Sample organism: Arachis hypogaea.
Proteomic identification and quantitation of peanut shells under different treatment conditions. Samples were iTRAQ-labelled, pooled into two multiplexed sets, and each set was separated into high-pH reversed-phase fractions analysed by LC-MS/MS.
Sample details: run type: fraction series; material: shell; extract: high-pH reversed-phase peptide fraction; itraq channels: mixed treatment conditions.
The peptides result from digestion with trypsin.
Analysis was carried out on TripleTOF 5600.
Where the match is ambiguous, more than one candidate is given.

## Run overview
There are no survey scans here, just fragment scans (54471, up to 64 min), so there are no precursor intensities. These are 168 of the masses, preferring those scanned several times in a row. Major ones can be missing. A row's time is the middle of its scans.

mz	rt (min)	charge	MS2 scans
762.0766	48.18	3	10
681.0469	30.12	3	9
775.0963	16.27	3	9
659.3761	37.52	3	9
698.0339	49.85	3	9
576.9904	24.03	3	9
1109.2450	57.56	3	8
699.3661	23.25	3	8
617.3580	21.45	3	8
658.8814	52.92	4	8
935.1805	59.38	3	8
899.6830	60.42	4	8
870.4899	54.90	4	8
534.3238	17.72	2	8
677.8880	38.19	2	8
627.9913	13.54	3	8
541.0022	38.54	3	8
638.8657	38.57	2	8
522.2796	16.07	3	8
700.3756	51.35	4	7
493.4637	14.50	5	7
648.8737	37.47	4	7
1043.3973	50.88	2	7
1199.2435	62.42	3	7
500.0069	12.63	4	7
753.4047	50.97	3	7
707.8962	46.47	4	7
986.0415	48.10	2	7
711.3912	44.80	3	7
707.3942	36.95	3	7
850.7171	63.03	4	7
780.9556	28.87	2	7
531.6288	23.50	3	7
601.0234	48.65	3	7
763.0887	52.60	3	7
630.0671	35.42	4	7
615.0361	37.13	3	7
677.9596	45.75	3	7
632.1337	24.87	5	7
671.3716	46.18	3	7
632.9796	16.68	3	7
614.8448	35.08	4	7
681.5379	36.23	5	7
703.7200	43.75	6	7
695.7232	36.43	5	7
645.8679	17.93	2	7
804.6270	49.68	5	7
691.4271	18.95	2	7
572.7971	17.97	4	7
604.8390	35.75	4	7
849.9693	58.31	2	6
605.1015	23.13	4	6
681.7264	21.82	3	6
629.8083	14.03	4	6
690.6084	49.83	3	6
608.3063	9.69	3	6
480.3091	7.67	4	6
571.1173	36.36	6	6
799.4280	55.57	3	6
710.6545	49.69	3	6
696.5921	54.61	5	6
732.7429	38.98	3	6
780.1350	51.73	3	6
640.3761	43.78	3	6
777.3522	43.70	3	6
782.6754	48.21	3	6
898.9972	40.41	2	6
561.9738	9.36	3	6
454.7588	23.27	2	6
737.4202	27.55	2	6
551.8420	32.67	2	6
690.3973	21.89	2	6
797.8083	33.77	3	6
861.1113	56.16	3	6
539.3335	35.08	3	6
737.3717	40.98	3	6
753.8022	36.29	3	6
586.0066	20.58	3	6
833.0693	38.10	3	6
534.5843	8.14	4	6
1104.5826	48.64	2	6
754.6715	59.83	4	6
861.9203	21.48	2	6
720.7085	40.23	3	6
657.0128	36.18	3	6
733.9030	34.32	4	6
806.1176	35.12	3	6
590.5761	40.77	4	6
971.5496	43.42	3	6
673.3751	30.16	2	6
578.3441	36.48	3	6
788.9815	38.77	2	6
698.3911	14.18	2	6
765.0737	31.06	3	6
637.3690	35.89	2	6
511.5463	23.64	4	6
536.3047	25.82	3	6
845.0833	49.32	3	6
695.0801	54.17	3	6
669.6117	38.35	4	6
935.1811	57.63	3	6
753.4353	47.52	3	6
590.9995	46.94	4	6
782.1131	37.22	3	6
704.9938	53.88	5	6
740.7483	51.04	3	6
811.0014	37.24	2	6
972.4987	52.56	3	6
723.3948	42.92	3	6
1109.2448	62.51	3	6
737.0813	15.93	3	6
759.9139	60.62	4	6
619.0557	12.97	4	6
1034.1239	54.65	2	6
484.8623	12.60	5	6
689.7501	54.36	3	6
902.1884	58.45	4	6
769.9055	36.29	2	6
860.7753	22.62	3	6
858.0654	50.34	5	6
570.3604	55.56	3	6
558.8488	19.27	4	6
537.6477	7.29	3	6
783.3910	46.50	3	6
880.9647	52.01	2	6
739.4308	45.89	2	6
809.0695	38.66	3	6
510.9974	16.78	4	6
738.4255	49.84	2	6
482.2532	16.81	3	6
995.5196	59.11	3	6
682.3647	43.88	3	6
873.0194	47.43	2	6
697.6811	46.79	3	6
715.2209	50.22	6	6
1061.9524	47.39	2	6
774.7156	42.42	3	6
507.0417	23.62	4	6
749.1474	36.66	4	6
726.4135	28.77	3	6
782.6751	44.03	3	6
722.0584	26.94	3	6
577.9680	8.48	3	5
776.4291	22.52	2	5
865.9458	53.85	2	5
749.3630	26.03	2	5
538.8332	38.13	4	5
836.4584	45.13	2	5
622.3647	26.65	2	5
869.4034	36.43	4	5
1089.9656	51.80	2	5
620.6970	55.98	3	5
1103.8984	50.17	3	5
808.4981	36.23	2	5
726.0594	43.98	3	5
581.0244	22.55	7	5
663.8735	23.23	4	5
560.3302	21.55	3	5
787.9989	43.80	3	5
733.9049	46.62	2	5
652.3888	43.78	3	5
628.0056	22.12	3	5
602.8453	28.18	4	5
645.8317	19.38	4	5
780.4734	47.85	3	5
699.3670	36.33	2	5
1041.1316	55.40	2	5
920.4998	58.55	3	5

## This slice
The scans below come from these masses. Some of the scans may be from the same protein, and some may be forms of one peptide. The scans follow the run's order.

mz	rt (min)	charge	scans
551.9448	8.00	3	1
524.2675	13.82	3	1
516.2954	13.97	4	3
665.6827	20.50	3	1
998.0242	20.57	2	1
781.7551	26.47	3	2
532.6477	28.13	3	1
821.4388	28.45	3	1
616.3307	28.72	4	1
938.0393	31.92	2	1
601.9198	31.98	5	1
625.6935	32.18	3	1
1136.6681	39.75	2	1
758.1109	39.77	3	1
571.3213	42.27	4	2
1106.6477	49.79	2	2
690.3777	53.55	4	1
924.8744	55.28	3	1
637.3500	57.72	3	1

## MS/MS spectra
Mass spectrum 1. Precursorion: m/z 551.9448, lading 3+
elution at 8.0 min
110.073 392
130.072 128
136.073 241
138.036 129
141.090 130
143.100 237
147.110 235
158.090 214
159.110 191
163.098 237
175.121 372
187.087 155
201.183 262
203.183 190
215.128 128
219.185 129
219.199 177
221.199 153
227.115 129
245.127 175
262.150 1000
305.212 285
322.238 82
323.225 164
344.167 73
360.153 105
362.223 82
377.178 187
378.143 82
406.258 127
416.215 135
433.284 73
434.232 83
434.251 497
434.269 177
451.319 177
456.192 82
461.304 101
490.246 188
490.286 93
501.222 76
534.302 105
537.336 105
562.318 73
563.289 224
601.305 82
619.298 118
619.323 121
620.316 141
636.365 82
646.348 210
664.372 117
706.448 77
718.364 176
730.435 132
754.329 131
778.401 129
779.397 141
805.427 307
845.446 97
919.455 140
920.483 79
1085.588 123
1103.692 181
Interpreted peaks: 175.121 y(1), 262.150 y(2), 377.178 y(3), 619.298 y(5), 718.364 y(6), 434.251 b(1), 563.289 b(2), 778.401 b(4), 158.090 y(1)-NH3, 245.127 y(2)-NH3, 360.153 y(3)-NH3, 601.305 y(5)-H2O, 406.258 a(1), 305.212 whole tag
Sequence: (+304.21)-EETNASVELN(+0.98)SR [near certain, 99%]
Source protein: protein disulfide-isomerase (Ahy_B07g088217, A0A444YDZ8)

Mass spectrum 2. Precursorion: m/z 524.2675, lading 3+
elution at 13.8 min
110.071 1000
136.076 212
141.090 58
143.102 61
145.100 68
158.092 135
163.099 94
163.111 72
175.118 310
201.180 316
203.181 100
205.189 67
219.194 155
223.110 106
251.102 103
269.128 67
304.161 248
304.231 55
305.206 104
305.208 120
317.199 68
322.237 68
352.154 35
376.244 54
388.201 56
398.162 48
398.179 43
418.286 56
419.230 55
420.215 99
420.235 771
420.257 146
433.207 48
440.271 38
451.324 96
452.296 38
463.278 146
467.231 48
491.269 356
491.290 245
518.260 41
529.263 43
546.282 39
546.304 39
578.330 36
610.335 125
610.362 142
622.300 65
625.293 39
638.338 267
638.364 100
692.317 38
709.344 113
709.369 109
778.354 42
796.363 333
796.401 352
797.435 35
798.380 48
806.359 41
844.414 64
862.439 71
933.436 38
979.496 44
Interpreted peaks: 175.118 y(1), 304.161 y(2), 433.207 y(3), 546.282 y(4), 709.344 y(5), 796.363 y(6), 933.436 y(7), 420.235 b(1), 491.269 b(2), 638.338 b(3), 388.201 b(4)^2, 862.439 b(5), 158.092 y(1)-NH3, 529.263 y(4)-NH3, 692.317 y(5)-NH3, 778.354 y(6)-H2O, 844.414 b(5)-H2O, 463.278 a(2), 610.335 a(3), 518.260 p-H2O^3, 251.102 internal SY, 110.071 imm. H, 136.076 imm. Y, 305.208 whole tag
Sequence: (+304.21)-DAFHSYIEER [near certain, 99%]
Source protein: Mitochondrial glycoprotein (Ahy_A07g031283, A0A445C3F6)

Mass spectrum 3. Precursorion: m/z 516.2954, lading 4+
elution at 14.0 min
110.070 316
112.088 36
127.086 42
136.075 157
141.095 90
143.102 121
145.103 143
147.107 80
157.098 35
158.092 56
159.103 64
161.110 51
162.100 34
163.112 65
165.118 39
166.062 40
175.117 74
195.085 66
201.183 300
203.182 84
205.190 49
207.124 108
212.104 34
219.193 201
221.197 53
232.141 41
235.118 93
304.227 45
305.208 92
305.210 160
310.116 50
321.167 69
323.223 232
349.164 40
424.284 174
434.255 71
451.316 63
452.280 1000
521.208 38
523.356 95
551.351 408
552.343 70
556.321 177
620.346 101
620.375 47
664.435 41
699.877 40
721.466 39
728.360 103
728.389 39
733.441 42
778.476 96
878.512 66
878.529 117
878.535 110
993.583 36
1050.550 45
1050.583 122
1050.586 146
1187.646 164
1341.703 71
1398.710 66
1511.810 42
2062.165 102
Interpreted peaks: 451.316 y(1), 1398.710 y(9), 699.877 y(9)^2, 1511.810 y(10), 551.351 b(2), 664.435 b(3), 778.476 b(4), 523.356 a(2), 2062.165 p, 112.088 imm. R-NH3, 305.210 whole tag
Sequence: (+304.21)-VFLNVRDDFNSK(+304.21) [long shot, 35%]; else something unlisted [likely, 65%]
Source protein: Uncharacterized protein (DS421_19g659540, A0A6B9VB80), if the peptide is right

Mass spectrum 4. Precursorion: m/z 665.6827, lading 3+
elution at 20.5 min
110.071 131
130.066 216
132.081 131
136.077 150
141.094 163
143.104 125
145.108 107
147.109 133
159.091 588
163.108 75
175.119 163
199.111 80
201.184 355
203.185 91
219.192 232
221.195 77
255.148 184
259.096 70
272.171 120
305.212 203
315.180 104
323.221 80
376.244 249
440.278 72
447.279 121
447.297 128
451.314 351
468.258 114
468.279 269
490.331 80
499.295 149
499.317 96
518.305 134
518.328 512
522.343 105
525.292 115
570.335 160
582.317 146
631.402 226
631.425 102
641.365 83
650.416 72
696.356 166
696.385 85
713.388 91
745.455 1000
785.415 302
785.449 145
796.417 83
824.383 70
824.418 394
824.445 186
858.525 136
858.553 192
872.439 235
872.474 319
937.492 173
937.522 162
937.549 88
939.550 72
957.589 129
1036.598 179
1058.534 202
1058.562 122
Interpreted peaks: 175.119 y(1), 272.171 y(2), 499.295 y(5), 570.335 y(6), 641.365 y(7), 785.415 y(9), 872.474 y(10), 1058.534 y(11), 468.279 b(1), 525.292 b(2), 582.317 b(3), 696.356 b(4), 824.418 b(5), 937.492 b(6), 255.148 y(2)-NH3, 440.278 a(1), 796.417 a(5), 136.077 imm. Y, 159.091 imm. W, 305.212 whole tag
Sequence: (+304.21)-YGGNQLWSGSAAGVAPR [near certain, 99%]
Source protein: SCP domain-containing protein (Ahy_Scaffold1g106852, A0A444WSQ4)

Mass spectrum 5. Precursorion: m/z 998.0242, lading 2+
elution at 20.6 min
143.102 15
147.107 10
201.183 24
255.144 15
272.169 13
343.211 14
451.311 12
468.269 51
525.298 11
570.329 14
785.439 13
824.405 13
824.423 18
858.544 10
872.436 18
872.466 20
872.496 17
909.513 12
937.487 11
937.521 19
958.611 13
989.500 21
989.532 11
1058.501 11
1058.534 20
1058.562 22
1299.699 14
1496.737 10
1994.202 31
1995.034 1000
Same neutral mass as scan 4, in a different charge state and at about the same time. Recurring here: scan 4's b(1), b(2), b(5), y(2), y(6), y(10) and y(11).
Interpreted peaks: 272.169 y(2), 343.211 y(3), 570.329 y(6), 785.439 y(9), 872.466 y(10), 1058.534 y(11), 1299.699 y(13), 468.269 b(1), 525.298 b(2), 824.423 b(5), 937.521 b(6), 1496.737 b(12), 255.144 y(2)-NH3, 909.513 a(6), 989.500 p-NH3^2, 1995.034 p
Sequence: (+304.21)-YGGNQLWSGSAAGVAPR [near certain, 99%]
Source protein: SCP domain-containing protein (Ahy_Scaffold1g106852, A0A444WSQ4)

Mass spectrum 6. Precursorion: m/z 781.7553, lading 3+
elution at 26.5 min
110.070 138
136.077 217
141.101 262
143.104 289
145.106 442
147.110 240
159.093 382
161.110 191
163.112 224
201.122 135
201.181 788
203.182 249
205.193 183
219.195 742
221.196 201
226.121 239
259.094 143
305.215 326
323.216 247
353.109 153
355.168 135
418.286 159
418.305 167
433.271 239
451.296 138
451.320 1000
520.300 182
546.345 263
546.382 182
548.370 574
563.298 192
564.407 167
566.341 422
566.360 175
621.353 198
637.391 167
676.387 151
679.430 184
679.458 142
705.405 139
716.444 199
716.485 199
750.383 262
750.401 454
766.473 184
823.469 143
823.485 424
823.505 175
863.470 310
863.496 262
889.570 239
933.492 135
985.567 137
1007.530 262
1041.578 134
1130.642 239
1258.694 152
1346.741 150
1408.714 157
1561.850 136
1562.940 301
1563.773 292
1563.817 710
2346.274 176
Interpreted peaks: 451.320 y(1), 566.341 y(2), 679.430 y(3), 766.473 y(4), 823.485 y(5), 520.300 b(3), 621.353 b(4), 750.401 b(5), 863.470 b(6), 1007.530 b(8), 305.215 whole tag
Sequence: (+304.21)-GSATEISGIDDGLGSIDK(+304.21) [near certain, 99%]
Source protein: NHL repeat-containing protein 2 (Ahy_B09g097458, A0A444XP85)

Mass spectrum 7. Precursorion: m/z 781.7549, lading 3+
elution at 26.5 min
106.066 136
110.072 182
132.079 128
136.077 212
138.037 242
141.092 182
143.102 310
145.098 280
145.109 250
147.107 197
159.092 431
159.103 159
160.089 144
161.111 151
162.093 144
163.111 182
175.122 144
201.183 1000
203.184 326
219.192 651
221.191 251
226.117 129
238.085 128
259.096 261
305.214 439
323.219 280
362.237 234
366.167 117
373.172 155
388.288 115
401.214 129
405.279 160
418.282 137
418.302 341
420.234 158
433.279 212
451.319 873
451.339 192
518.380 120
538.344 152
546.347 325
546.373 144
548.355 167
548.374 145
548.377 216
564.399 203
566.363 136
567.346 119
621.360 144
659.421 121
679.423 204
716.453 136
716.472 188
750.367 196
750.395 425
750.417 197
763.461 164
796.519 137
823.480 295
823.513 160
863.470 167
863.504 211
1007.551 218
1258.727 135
Same precursor as scan 6 and at about the same time. Shared peaks include that scan's b(4), b(5), b(6), b(8), y(1), y(3) and y(5).
Interpreted peaks: 451.319 y(1), 679.423 y(3), 823.480 y(5), 362.237 b(1), 621.360 b(4), 750.395 b(5), 863.470 b(6), 1007.551 b(8), 305.214 whole tag
Sequence: (+304.21)-GSATEISGIDDGLGSIDK(+304.21) [very likely, 90%]
Source protein: NHL repeat-containing protein 2 (Ahy_B09g097458, A0A444XP85)

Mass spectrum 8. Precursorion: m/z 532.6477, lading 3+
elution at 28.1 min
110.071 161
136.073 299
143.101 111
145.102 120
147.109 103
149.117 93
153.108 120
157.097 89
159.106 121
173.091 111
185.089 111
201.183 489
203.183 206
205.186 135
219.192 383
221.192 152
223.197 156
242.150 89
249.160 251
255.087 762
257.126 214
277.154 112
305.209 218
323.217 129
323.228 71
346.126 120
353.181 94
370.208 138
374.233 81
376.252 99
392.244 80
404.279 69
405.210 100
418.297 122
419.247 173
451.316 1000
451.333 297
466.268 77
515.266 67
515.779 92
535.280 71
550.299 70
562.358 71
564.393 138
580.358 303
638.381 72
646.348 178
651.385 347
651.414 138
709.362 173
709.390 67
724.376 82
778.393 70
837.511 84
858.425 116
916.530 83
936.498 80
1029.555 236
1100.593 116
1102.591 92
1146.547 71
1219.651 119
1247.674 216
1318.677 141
Interpreted peaks: 451.316 y(1), 580.358 y(2), 419.247 y(5)^2, 277.154 b(2), 405.210 b(3), 646.348 b(5), 562.358 y(2)-H2O, 651.385 y(9)-H2O^2, 515.266 b(4)-H2O, 249.160 a(2), 370.208 internal IQQ, 136.073 imm. Y, 305.209 whole tag
Sequence: YIQQLLSVAEK(+304.21) [near certain, 99%]
Source protein: protein disulfide-isomerase (Ahy_B07g088217, A0A444YDZ8)

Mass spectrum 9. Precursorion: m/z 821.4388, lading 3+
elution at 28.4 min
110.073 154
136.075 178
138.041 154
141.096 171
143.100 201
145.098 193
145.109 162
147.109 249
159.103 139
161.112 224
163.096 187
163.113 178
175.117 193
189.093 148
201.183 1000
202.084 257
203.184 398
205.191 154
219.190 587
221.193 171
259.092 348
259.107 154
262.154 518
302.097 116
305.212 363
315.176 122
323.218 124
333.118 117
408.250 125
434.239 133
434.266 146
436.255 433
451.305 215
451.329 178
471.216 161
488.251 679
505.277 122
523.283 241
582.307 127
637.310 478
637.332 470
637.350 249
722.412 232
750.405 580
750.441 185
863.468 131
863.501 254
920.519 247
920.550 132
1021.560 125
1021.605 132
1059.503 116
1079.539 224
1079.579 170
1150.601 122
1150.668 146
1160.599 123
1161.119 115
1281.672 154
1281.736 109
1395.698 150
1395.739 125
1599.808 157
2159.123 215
Interpreted peaks: 175.117 y(1), 262.154 y(2), 488.251 y(4), 920.550 y(5), 1021.605 y(6), 1281.672 y(8), 1395.739 y(9), 1599.808 y(11), 436.255 b(1), 523.283 b(2), 637.332 b(3), 750.405 b(4), 863.501 b(5), 920.519 b(6), 471.216 y(4)-NH3, 505.277 b(2)-H2O, 305.212 whole tag
Sequence: (+304.21)-MSNLIGFNMETK(+304.21)PESR [near certain, 99%]
Source protein: Eukaryotic translation initiation factor 3 subunit A (Ahy_B06g081995, A0A444YMJ1)

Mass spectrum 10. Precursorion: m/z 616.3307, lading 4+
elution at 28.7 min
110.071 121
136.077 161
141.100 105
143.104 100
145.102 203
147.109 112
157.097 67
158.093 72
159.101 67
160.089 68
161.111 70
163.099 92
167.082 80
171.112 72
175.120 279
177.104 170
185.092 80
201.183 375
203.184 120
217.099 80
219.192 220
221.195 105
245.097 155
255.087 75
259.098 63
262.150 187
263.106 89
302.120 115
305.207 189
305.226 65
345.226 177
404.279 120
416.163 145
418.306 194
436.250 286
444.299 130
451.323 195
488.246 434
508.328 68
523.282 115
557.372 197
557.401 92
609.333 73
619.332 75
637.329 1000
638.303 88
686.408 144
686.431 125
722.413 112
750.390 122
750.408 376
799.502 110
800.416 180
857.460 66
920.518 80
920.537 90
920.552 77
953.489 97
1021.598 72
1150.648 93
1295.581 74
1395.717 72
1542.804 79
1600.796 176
The same neutral mass as scan 9, in a different charge state and at about the same time. Shared peaks include that scan's b(4), b(6), y(1), y(2), y(4), y(5), y(6) and y(9).
Interpreted peaks: 175.120 y(1), 262.150 y(2), 488.246 y(4), 920.552 y(5), 1021.598 y(6), 1150.648 y(7), 1395.717 y(9), 1542.804 y(10), 800.416 y(11)^2, 609.333 y(13)^3, 436.250 b(1), 523.282 b(2), 637.329 b(3), 750.408 b(4), 920.518 b(6), 158.093 y(1)-NH3
Sequence: (+304.21)-MSNLIGFNMETK(+304.21)PESR [near certain, 99%]
Source protein: Eukaryotic translation initiation factor 3 subunit A (Ahy_B06g081995, A0A444YMJ1)

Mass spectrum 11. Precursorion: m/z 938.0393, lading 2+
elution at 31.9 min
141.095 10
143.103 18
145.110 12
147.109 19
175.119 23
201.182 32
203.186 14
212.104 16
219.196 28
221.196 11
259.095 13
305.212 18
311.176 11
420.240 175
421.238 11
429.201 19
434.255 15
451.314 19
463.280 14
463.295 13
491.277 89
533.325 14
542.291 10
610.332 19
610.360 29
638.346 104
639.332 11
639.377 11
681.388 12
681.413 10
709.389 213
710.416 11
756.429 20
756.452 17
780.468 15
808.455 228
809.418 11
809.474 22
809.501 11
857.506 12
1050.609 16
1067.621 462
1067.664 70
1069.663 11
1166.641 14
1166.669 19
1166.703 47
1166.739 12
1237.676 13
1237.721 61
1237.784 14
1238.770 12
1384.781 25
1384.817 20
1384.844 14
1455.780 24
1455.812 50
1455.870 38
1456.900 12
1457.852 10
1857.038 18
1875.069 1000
Interpreted peaks: 175.119 y(1), 756.429 y(7), 1067.621 y(10), 1166.703 y(11), 1237.721 y(12), 1384.781 y(13), 1455.812 y(14), 420.240 b(1), 491.277 b(2), 638.346 b(3), 709.389 b(4), 808.455 b(5), 1050.609 y(10)-NH3, 463.280 a(2), 610.360 a(3), 681.388 a(4), 1875.069 p, 212.104 internal PN, 305.212 whole tag
Sequence: (+304.21)-DAFAVPITPNVSLAR [near certain, 99%]
Source protein: Ferritin (Ahy_B02g061339, A0A445AKT4)

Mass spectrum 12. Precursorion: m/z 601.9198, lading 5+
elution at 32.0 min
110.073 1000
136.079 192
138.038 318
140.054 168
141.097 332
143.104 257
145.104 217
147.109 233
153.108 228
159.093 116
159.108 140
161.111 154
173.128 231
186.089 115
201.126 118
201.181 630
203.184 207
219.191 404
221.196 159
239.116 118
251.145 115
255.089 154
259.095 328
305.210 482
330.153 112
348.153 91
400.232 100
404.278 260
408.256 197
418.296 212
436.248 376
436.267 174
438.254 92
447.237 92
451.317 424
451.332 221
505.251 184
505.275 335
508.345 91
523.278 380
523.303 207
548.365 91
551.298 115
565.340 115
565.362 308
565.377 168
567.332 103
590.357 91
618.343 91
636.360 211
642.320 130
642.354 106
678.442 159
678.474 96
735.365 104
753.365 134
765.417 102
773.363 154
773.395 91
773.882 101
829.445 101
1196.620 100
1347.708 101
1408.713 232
Interpreted peaks: 451.317 y(1), 565.362 y(2), 678.442 y(3), 408.256 y(4)^2, 1347.708 y(9), 436.248 b(1), 523.278 b(2), 636.360 b(3), 765.417 b(4), 1408.713 b(10), 773.395 b(11)^2, 505.275 b(2)-H2O, 348.153 internal FAE, 110.073 imm. H, 305.210 whole tag
Sequence: (+304.21)-MSLESDGLRDHLANFAEHLNK(+304.21) [near certain, 99%]
Source protein: Eukaryotic translation initiation factor 3 subunit A (Ahy_B06g081995, A0A444YMJ1)

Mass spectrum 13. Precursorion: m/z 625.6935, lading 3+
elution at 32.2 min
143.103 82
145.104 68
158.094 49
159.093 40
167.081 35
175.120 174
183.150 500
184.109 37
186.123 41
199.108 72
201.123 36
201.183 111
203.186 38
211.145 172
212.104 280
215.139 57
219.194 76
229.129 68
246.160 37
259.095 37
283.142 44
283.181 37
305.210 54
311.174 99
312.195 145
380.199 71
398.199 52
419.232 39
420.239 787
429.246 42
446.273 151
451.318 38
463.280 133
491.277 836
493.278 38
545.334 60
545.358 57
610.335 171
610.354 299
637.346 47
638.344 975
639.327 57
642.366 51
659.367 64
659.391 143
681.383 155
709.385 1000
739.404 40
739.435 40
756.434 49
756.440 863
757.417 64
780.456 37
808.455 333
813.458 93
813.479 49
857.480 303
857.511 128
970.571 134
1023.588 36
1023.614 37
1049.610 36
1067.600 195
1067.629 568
Same neutral mass as scan 11, at another charge and at about the same time. Recurring here: that scan's b(1), b(2), b(3), b(4), b(5), y(1), y(7) and y(10).
Interpreted peaks: 175.120 y(1), 246.160 y(2), 446.273 y(4), 545.334 y(5), 659.391 y(6), 756.434 y(7), 857.480 y(8), 429.246 y(8)^2, 970.571 y(9), 1067.629 y(10), 420.239 b(1), 491.277 b(2), 638.344 b(3), 709.385 b(4), 808.455 b(5), 158.094 y(1)-NH3, 229.129 y(2)-NH3, 642.366 y(6)-NH3, 739.404 y(7)-NH3, 1049.610 y(10)-H2O, 463.280 a(2), 610.354 a(3), 681.383 a(4), 780.456 a(5), 183.150 internal PI-CO, 184.109 internal PN-CO, 199.108 internal TP, 201.123 internal SL, 211.145 internal PI, 212.104 internal PN, 215.139 internal IT, 311.174 internal PNV, 312.195 internal PIT
Sequence: (+304.21)-DAFAVPITPNVSLAR [near certain, 99%]
Source protein: Ferritin (Ahy_B02g061339, A0A445AKT4)

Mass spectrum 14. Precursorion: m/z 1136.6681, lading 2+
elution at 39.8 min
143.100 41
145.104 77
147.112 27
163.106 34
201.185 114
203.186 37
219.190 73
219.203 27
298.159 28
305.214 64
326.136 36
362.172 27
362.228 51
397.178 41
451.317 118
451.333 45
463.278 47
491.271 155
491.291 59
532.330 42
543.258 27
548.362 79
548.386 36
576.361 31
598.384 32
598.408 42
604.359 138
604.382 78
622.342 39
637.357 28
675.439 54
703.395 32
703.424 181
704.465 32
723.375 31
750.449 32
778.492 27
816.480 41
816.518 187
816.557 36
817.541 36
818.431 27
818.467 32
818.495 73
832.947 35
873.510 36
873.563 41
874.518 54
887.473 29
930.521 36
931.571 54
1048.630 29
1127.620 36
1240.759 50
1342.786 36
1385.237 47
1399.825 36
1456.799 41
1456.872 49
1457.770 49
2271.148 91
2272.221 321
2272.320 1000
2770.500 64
Interpreted peaks: 451.317 y(1), 598.384 y(2), 818.467 y(4), 931.571 y(5), 1342.786 y(9), 1456.799 y(11), 362.228 b(1), 491.271 b(2), 604.359 b(3), 703.424 b(4), 816.518 b(5), 463.278 a(2), 576.361 a(3), 2272.320 p, 305.214 whole tag
Sequence: (+304.21)-GEIVIGGPNVTLGYFK(+304.21) [near certain, 99%]
Source protein: AMP-dependent synthetase/ligase domain-containing protein (Ahy_A07g035595, A0A445CEB1)

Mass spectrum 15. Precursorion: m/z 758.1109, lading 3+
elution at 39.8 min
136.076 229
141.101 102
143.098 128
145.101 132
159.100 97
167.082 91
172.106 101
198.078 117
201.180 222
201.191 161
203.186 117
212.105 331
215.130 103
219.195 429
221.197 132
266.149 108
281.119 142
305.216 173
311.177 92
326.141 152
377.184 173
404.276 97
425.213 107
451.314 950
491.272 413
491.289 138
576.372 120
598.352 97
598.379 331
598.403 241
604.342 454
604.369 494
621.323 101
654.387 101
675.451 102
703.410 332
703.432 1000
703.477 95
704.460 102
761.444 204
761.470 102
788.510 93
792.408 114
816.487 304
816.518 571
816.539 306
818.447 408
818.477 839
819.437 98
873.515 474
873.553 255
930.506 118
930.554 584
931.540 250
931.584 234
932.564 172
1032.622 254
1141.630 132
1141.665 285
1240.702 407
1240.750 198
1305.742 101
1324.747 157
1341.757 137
Same neutral mass as scan 14, at another charge and at about the same time. Shared peaks include that scan's b(2), b(3), b(4), b(5), y(1), y(2) and y(4).
Interpreted peaks: 451.314 y(1), 598.379 y(2), 761.444 y(3), 818.477 y(4), 931.540 y(5), 1032.622 y(6), 491.272 b(2), 604.369 b(3), 703.432 b(4), 816.518 b(5), 930.554 b(7), 1141.665 b(9), 1240.702 b(10), 1341.757 b(11), 1324.747 b(11)-NH3, 576.372 a(3), 788.510 a(5), 136.076 imm. Y
Sequence: (+304.21)-GEIVIGGPNVTLGYFK(+304.21) [near certain, 99%]
Source protein: AMP-dependent synthetase/ligase domain-containing protein (Ahy_A07g035595, A0A445CEB1)

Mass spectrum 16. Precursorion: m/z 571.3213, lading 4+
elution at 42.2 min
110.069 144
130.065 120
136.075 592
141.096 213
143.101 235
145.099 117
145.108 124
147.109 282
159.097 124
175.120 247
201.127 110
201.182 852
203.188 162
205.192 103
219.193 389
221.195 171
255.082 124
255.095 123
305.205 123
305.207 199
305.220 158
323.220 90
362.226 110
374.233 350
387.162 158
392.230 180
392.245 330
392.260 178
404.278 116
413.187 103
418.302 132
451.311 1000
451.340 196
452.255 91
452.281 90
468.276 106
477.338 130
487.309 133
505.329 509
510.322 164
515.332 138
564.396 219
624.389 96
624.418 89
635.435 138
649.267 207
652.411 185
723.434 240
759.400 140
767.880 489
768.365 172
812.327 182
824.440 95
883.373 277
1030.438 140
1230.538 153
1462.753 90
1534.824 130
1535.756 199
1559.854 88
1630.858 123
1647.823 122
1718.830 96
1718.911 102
Interpreted peaks: 451.311 y(1), 564.396 y(2), 635.435 y(3), 1559.854 y(10), 1630.858 y(11), 392.245 b(1), 505.329 b(2), 723.434 b(4), 767.880 b(10)^2, 1647.823 b(11), 487.309 b(2)-H2O, 477.338 a(2), 387.162 internal DRD, 136.075 imm. Y
Sequence: (+304.21)-SLFAYFDRDDIALK(+304.21) [near certain, 99%]
Source protein: Ferritin (Ahy_B02g061339, A0A445AKT4)

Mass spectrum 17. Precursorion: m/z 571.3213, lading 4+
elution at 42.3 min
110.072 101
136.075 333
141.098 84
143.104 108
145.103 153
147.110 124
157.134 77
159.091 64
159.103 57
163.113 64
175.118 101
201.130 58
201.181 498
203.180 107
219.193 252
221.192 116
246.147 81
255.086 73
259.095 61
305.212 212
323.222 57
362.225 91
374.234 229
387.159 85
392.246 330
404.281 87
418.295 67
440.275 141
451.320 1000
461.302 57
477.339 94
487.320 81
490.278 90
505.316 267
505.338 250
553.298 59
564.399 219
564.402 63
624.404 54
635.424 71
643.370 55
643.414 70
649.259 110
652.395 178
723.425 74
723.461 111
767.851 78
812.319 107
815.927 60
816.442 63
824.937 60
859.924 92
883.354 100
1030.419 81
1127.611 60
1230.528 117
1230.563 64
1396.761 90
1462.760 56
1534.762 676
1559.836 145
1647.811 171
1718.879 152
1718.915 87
The same precursor as scan 16 and at about the same time. Recurring here: that scan's b(1), b(2), b(4), b(11), y(1), y(2) and y(10).
Interpreted peaks: 451.320 y(1), 564.402 y(2), 1396.761 y(9), 1559.836 y(10), 815.927 y(11)^2, 392.246 b(1), 505.338 b(2), 652.395 b(3), 723.425 b(4), 1534.762 b(10), 1647.811 b(11), 1718.879 b(12), 859.924 b(12)^2, 487.320 b(2)-H2O, 477.339 a(2), 624.404 a(3), 387.159 internal DRD, 136.075 imm. Y, 305.212 whole tag
Sequence: (+304.21)-SLFAYFDRDDIALK(+304.21) [near certain, 99%]
Source protein: Ferritin (Ahy_B02g061339, A0A445AKT4)

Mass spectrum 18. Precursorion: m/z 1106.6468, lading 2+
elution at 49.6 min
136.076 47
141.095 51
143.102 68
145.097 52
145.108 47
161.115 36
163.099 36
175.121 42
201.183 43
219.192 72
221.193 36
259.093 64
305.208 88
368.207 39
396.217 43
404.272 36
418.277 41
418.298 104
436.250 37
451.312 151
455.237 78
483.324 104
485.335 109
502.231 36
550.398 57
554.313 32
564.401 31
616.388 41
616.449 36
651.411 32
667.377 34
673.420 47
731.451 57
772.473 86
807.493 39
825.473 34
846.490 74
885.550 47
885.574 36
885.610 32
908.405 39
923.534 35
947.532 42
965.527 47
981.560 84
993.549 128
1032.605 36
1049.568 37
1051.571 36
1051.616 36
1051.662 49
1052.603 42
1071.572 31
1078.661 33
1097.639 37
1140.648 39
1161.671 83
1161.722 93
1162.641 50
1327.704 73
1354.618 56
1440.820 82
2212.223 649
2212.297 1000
Interpreted peaks: 451.312 y(1), 807.493 y(4), 1051.616 y(6), 1327.704 y(8), 1440.820 y(9), 616.388 b(3), 673.420 b(4), 772.473 b(5), 885.574 b(6), 1161.671 b(8), 1162.641 y(7)-H2O, 1097.639 p-H2O^2
Sequence: (+304.21)-PLTGVIFEPFQEVK(+304.21) [near certain, 99%]
Source protein: Ferritin (Ahy_B02g061339, A0A445AKT4)

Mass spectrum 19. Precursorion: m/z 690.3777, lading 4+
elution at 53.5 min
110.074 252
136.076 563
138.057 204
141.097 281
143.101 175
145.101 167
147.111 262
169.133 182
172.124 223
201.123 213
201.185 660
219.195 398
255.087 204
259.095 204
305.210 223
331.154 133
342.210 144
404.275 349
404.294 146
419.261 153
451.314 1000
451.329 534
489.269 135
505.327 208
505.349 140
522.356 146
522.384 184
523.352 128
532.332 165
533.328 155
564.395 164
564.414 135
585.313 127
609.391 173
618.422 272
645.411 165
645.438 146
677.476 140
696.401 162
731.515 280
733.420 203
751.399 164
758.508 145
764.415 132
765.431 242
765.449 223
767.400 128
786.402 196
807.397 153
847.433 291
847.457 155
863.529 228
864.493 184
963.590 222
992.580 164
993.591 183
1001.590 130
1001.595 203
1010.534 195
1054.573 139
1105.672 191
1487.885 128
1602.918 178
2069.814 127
Interpreted peaks: 451.314 y(1), 533.328 b(2), 505.327 a(2), 110.074 imm. H, 136.076 imm. Y
Sequence: (+304.21)-DIYNIFEHEFLPSDLAVK(+304.21) [toss-up, 60%]; else something unlisted [toss-up, 40%]
Source protein: Eukaryotic translation initiation factor 3 subunit A (Ahy_B06g081995, A0A444YMJ1), if the peptide is right

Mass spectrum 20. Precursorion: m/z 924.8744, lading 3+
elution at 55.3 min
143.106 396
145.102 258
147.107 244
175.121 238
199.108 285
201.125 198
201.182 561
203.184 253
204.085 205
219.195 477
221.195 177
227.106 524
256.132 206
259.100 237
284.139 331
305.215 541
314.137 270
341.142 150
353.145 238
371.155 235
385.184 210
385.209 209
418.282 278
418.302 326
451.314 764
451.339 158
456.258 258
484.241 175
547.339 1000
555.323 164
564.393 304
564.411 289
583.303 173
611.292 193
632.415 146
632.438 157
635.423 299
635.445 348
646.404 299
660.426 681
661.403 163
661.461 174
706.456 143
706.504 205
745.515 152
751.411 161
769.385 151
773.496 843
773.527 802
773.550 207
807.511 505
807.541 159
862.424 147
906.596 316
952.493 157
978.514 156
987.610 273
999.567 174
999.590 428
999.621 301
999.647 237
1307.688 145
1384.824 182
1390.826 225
Interpreted peaks: 451.314 y(1), 564.411 y(2), 635.445 y(3), 807.511 y(5), 906.596 y(6), 418.302 b(1), 547.339 b(2), 660.426 b(3), 773.496 b(4), 999.590 b(6), 632.438 a(3), 745.515 a(4), 314.137 internal PES, 371.155 internal PESG, 484.241 internal PESGL, 305.215 whole tag
Sequence: (+304.21)-IELLPEPWTPESGLVTAALK(+304.21) [near certain, 99%]
Source protein: AMP-dependent synthetase/ligase domain-containing protein (Ahy_A07g035595, A0A445CEB1)

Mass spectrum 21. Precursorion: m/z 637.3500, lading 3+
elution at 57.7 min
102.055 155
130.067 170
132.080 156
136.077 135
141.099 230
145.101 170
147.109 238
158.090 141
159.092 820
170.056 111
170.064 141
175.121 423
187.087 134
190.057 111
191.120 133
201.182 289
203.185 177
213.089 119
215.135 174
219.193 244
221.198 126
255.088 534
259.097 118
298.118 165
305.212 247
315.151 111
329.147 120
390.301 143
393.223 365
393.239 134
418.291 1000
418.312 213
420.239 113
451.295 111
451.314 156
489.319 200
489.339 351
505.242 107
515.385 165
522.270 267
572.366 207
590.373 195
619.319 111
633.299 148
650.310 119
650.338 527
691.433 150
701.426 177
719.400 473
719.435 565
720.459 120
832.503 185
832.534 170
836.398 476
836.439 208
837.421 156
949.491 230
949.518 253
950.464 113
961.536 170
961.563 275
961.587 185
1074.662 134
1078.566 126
Interpreted peaks: 175.121 y(1), 393.223 y(3), 522.270 y(4), 650.338 y(5), 836.398 y(6), 949.491 y(7), 418.291 b(1), 489.339 b(2), 590.373 b(3), 719.435 b(4), 832.503 b(5), 961.563 b(6), 158.090 y(1)-NH3, 505.242 y(4)-NH3, 633.299 y(5)-NH3, 572.366 b(3)-H2O, 701.426 b(4)-H2O, 390.301 a(1), 691.433 a(4), 329.147 internal QEA, 102.055 imm. E, 159.092 imm. W, 305.212 whole tag
Sequence: (+304.21)-IATELELWQEAFR [near certain, 99%]
Source protein: Eukaryotic translation initiation factor 3 subunit A (Ahy_B06g081995, A0A444YMJ1)

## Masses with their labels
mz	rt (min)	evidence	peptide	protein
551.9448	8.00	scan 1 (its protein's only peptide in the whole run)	(+304.21)-EETNASVELN(+0.98)SR	protein disulfide-isomerase (A0A444YDZ8) (rests on one peptide)
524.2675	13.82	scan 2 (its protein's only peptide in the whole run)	(+304.21)-DAFHSYIEER	Mitochondrial glycoprotein (A0A445C3F6) (rests on one peptide)
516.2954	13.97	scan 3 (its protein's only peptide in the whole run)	(+304.21)-VFLNVRDDFNSK(+304.21) (only a guess)	Uncharacterized protein (A0A6B9VB80), if the peptide is right (rests on one peptide)
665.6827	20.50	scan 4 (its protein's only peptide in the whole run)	(+304.21)-YGGNQLWSGSAAGVAPR	SCP domain-containing protein (A0A444WSQ4) (rests on one peptide)
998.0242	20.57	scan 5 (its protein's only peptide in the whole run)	(+304.21)-YGGNQLWSGSAAGVAPR	SCP domain-containing protein (A0A444WSQ4) (rests on one peptide)
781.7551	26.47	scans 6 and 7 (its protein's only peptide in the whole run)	(+304.21)-GSATEISGIDDGLGSIDK(+304.21)	NHL repeat-containing protein 2 (A0A444XP85) (rests on one peptide)
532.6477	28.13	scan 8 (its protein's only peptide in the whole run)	YIQQLLSVAEK(+304.21)	protein disulfide-isomerase (A0A444YDZ8) (rests on one peptide)
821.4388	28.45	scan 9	(+304.21)-MSNLIGFNMETK(+304.21)PESR	Eukaryotic translation initiation factor 3 subunit A (A0A444YMJ1)
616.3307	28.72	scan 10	(+304.21)-MSNLIGFNMETK(+304.21)PESR	Eukaryotic translation initiation factor 3 subunit A (A0A444YMJ1)
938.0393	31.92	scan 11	(+304.21)-DAFAVPITPNVSLAR	Ferritin (A0A445AKT4)
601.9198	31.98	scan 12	(+304.21)-MSLESDGLRDHLANFAEHLNK(+304.21)	Eukaryotic translation initiation factor 3 subunit A (A0A444YMJ1)
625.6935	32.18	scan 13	(+304.21)-DAFAVPITPNVSLAR	Ferritin (A0A445AKT4)
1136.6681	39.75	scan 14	(+304.21)-GEIVIGGPNVTLGYFK(+304.21)	AMP-dependent synthetase/ligase domain-containing protein (A0A445CEB1)
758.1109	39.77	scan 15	(+304.21)-GEIVIGGPNVTLGYFK(+304.21)	AMP-dependent synthetase/ligase domain-containing protein (A0A445CEB1)
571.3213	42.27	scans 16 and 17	(+304.21)-SLFAYFDRDDIALK(+304.21)	Ferritin (A0A445AKT4)
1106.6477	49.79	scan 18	(+304.21)-PLTGVIFEPFQEVK(+304.21)	Ferritin (A0A445AKT4)
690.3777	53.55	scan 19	(+304.21)-DIYNIFEHEFLPSDLAVK(+304.21) (uncertain)	Eukaryotic translation initiation factor 3 subunit A (A0A444YMJ1), if the peptide is right
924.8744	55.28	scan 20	(+304.21)-IELLPEPWTPESGLVTAALK(+304.21)	AMP-dependent synthetase/ligase domain-containing protein (A0A445CEB1)
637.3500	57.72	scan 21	(+304.21)-IATELELWQEAFR	Eukaryotic translation initiation factor 3 subunit A (A0A444YMJ1)

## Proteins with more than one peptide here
- Scans 1 and 8: 2 peptides of protein disulfide-isomerase (Ahy_B07g088217, A0A444YDZ8). These scans cover residues 169-180 and 325-335 of its 448 residues.
- Scans 9, 10, 12 and 21: 3 peptides of Eukaryotic translation initiation factor 3 subunit A (Ahy_B06g081995, A0A444YMJ1). These scans cover residues 240-252, 354-369 and 511-531 of its 961 residues. Scan 19 may belong here too.
- Scans 11, 13, 16, 17 and 18: 3 peptides of Ferritin (Ahy_B02g061339, A0A445AKT4). These scans cover residues 57-70, 72-86 and 113-126 of its 259 residues.
- Scans 14, 15 and 20: 2 peptides of AMP-dependent synthetase/ligase domain-containing protein (Ahy_A07g035595, A0A445CEB1). These scans cover residues 507-522 and 662-681 of its 700 residues.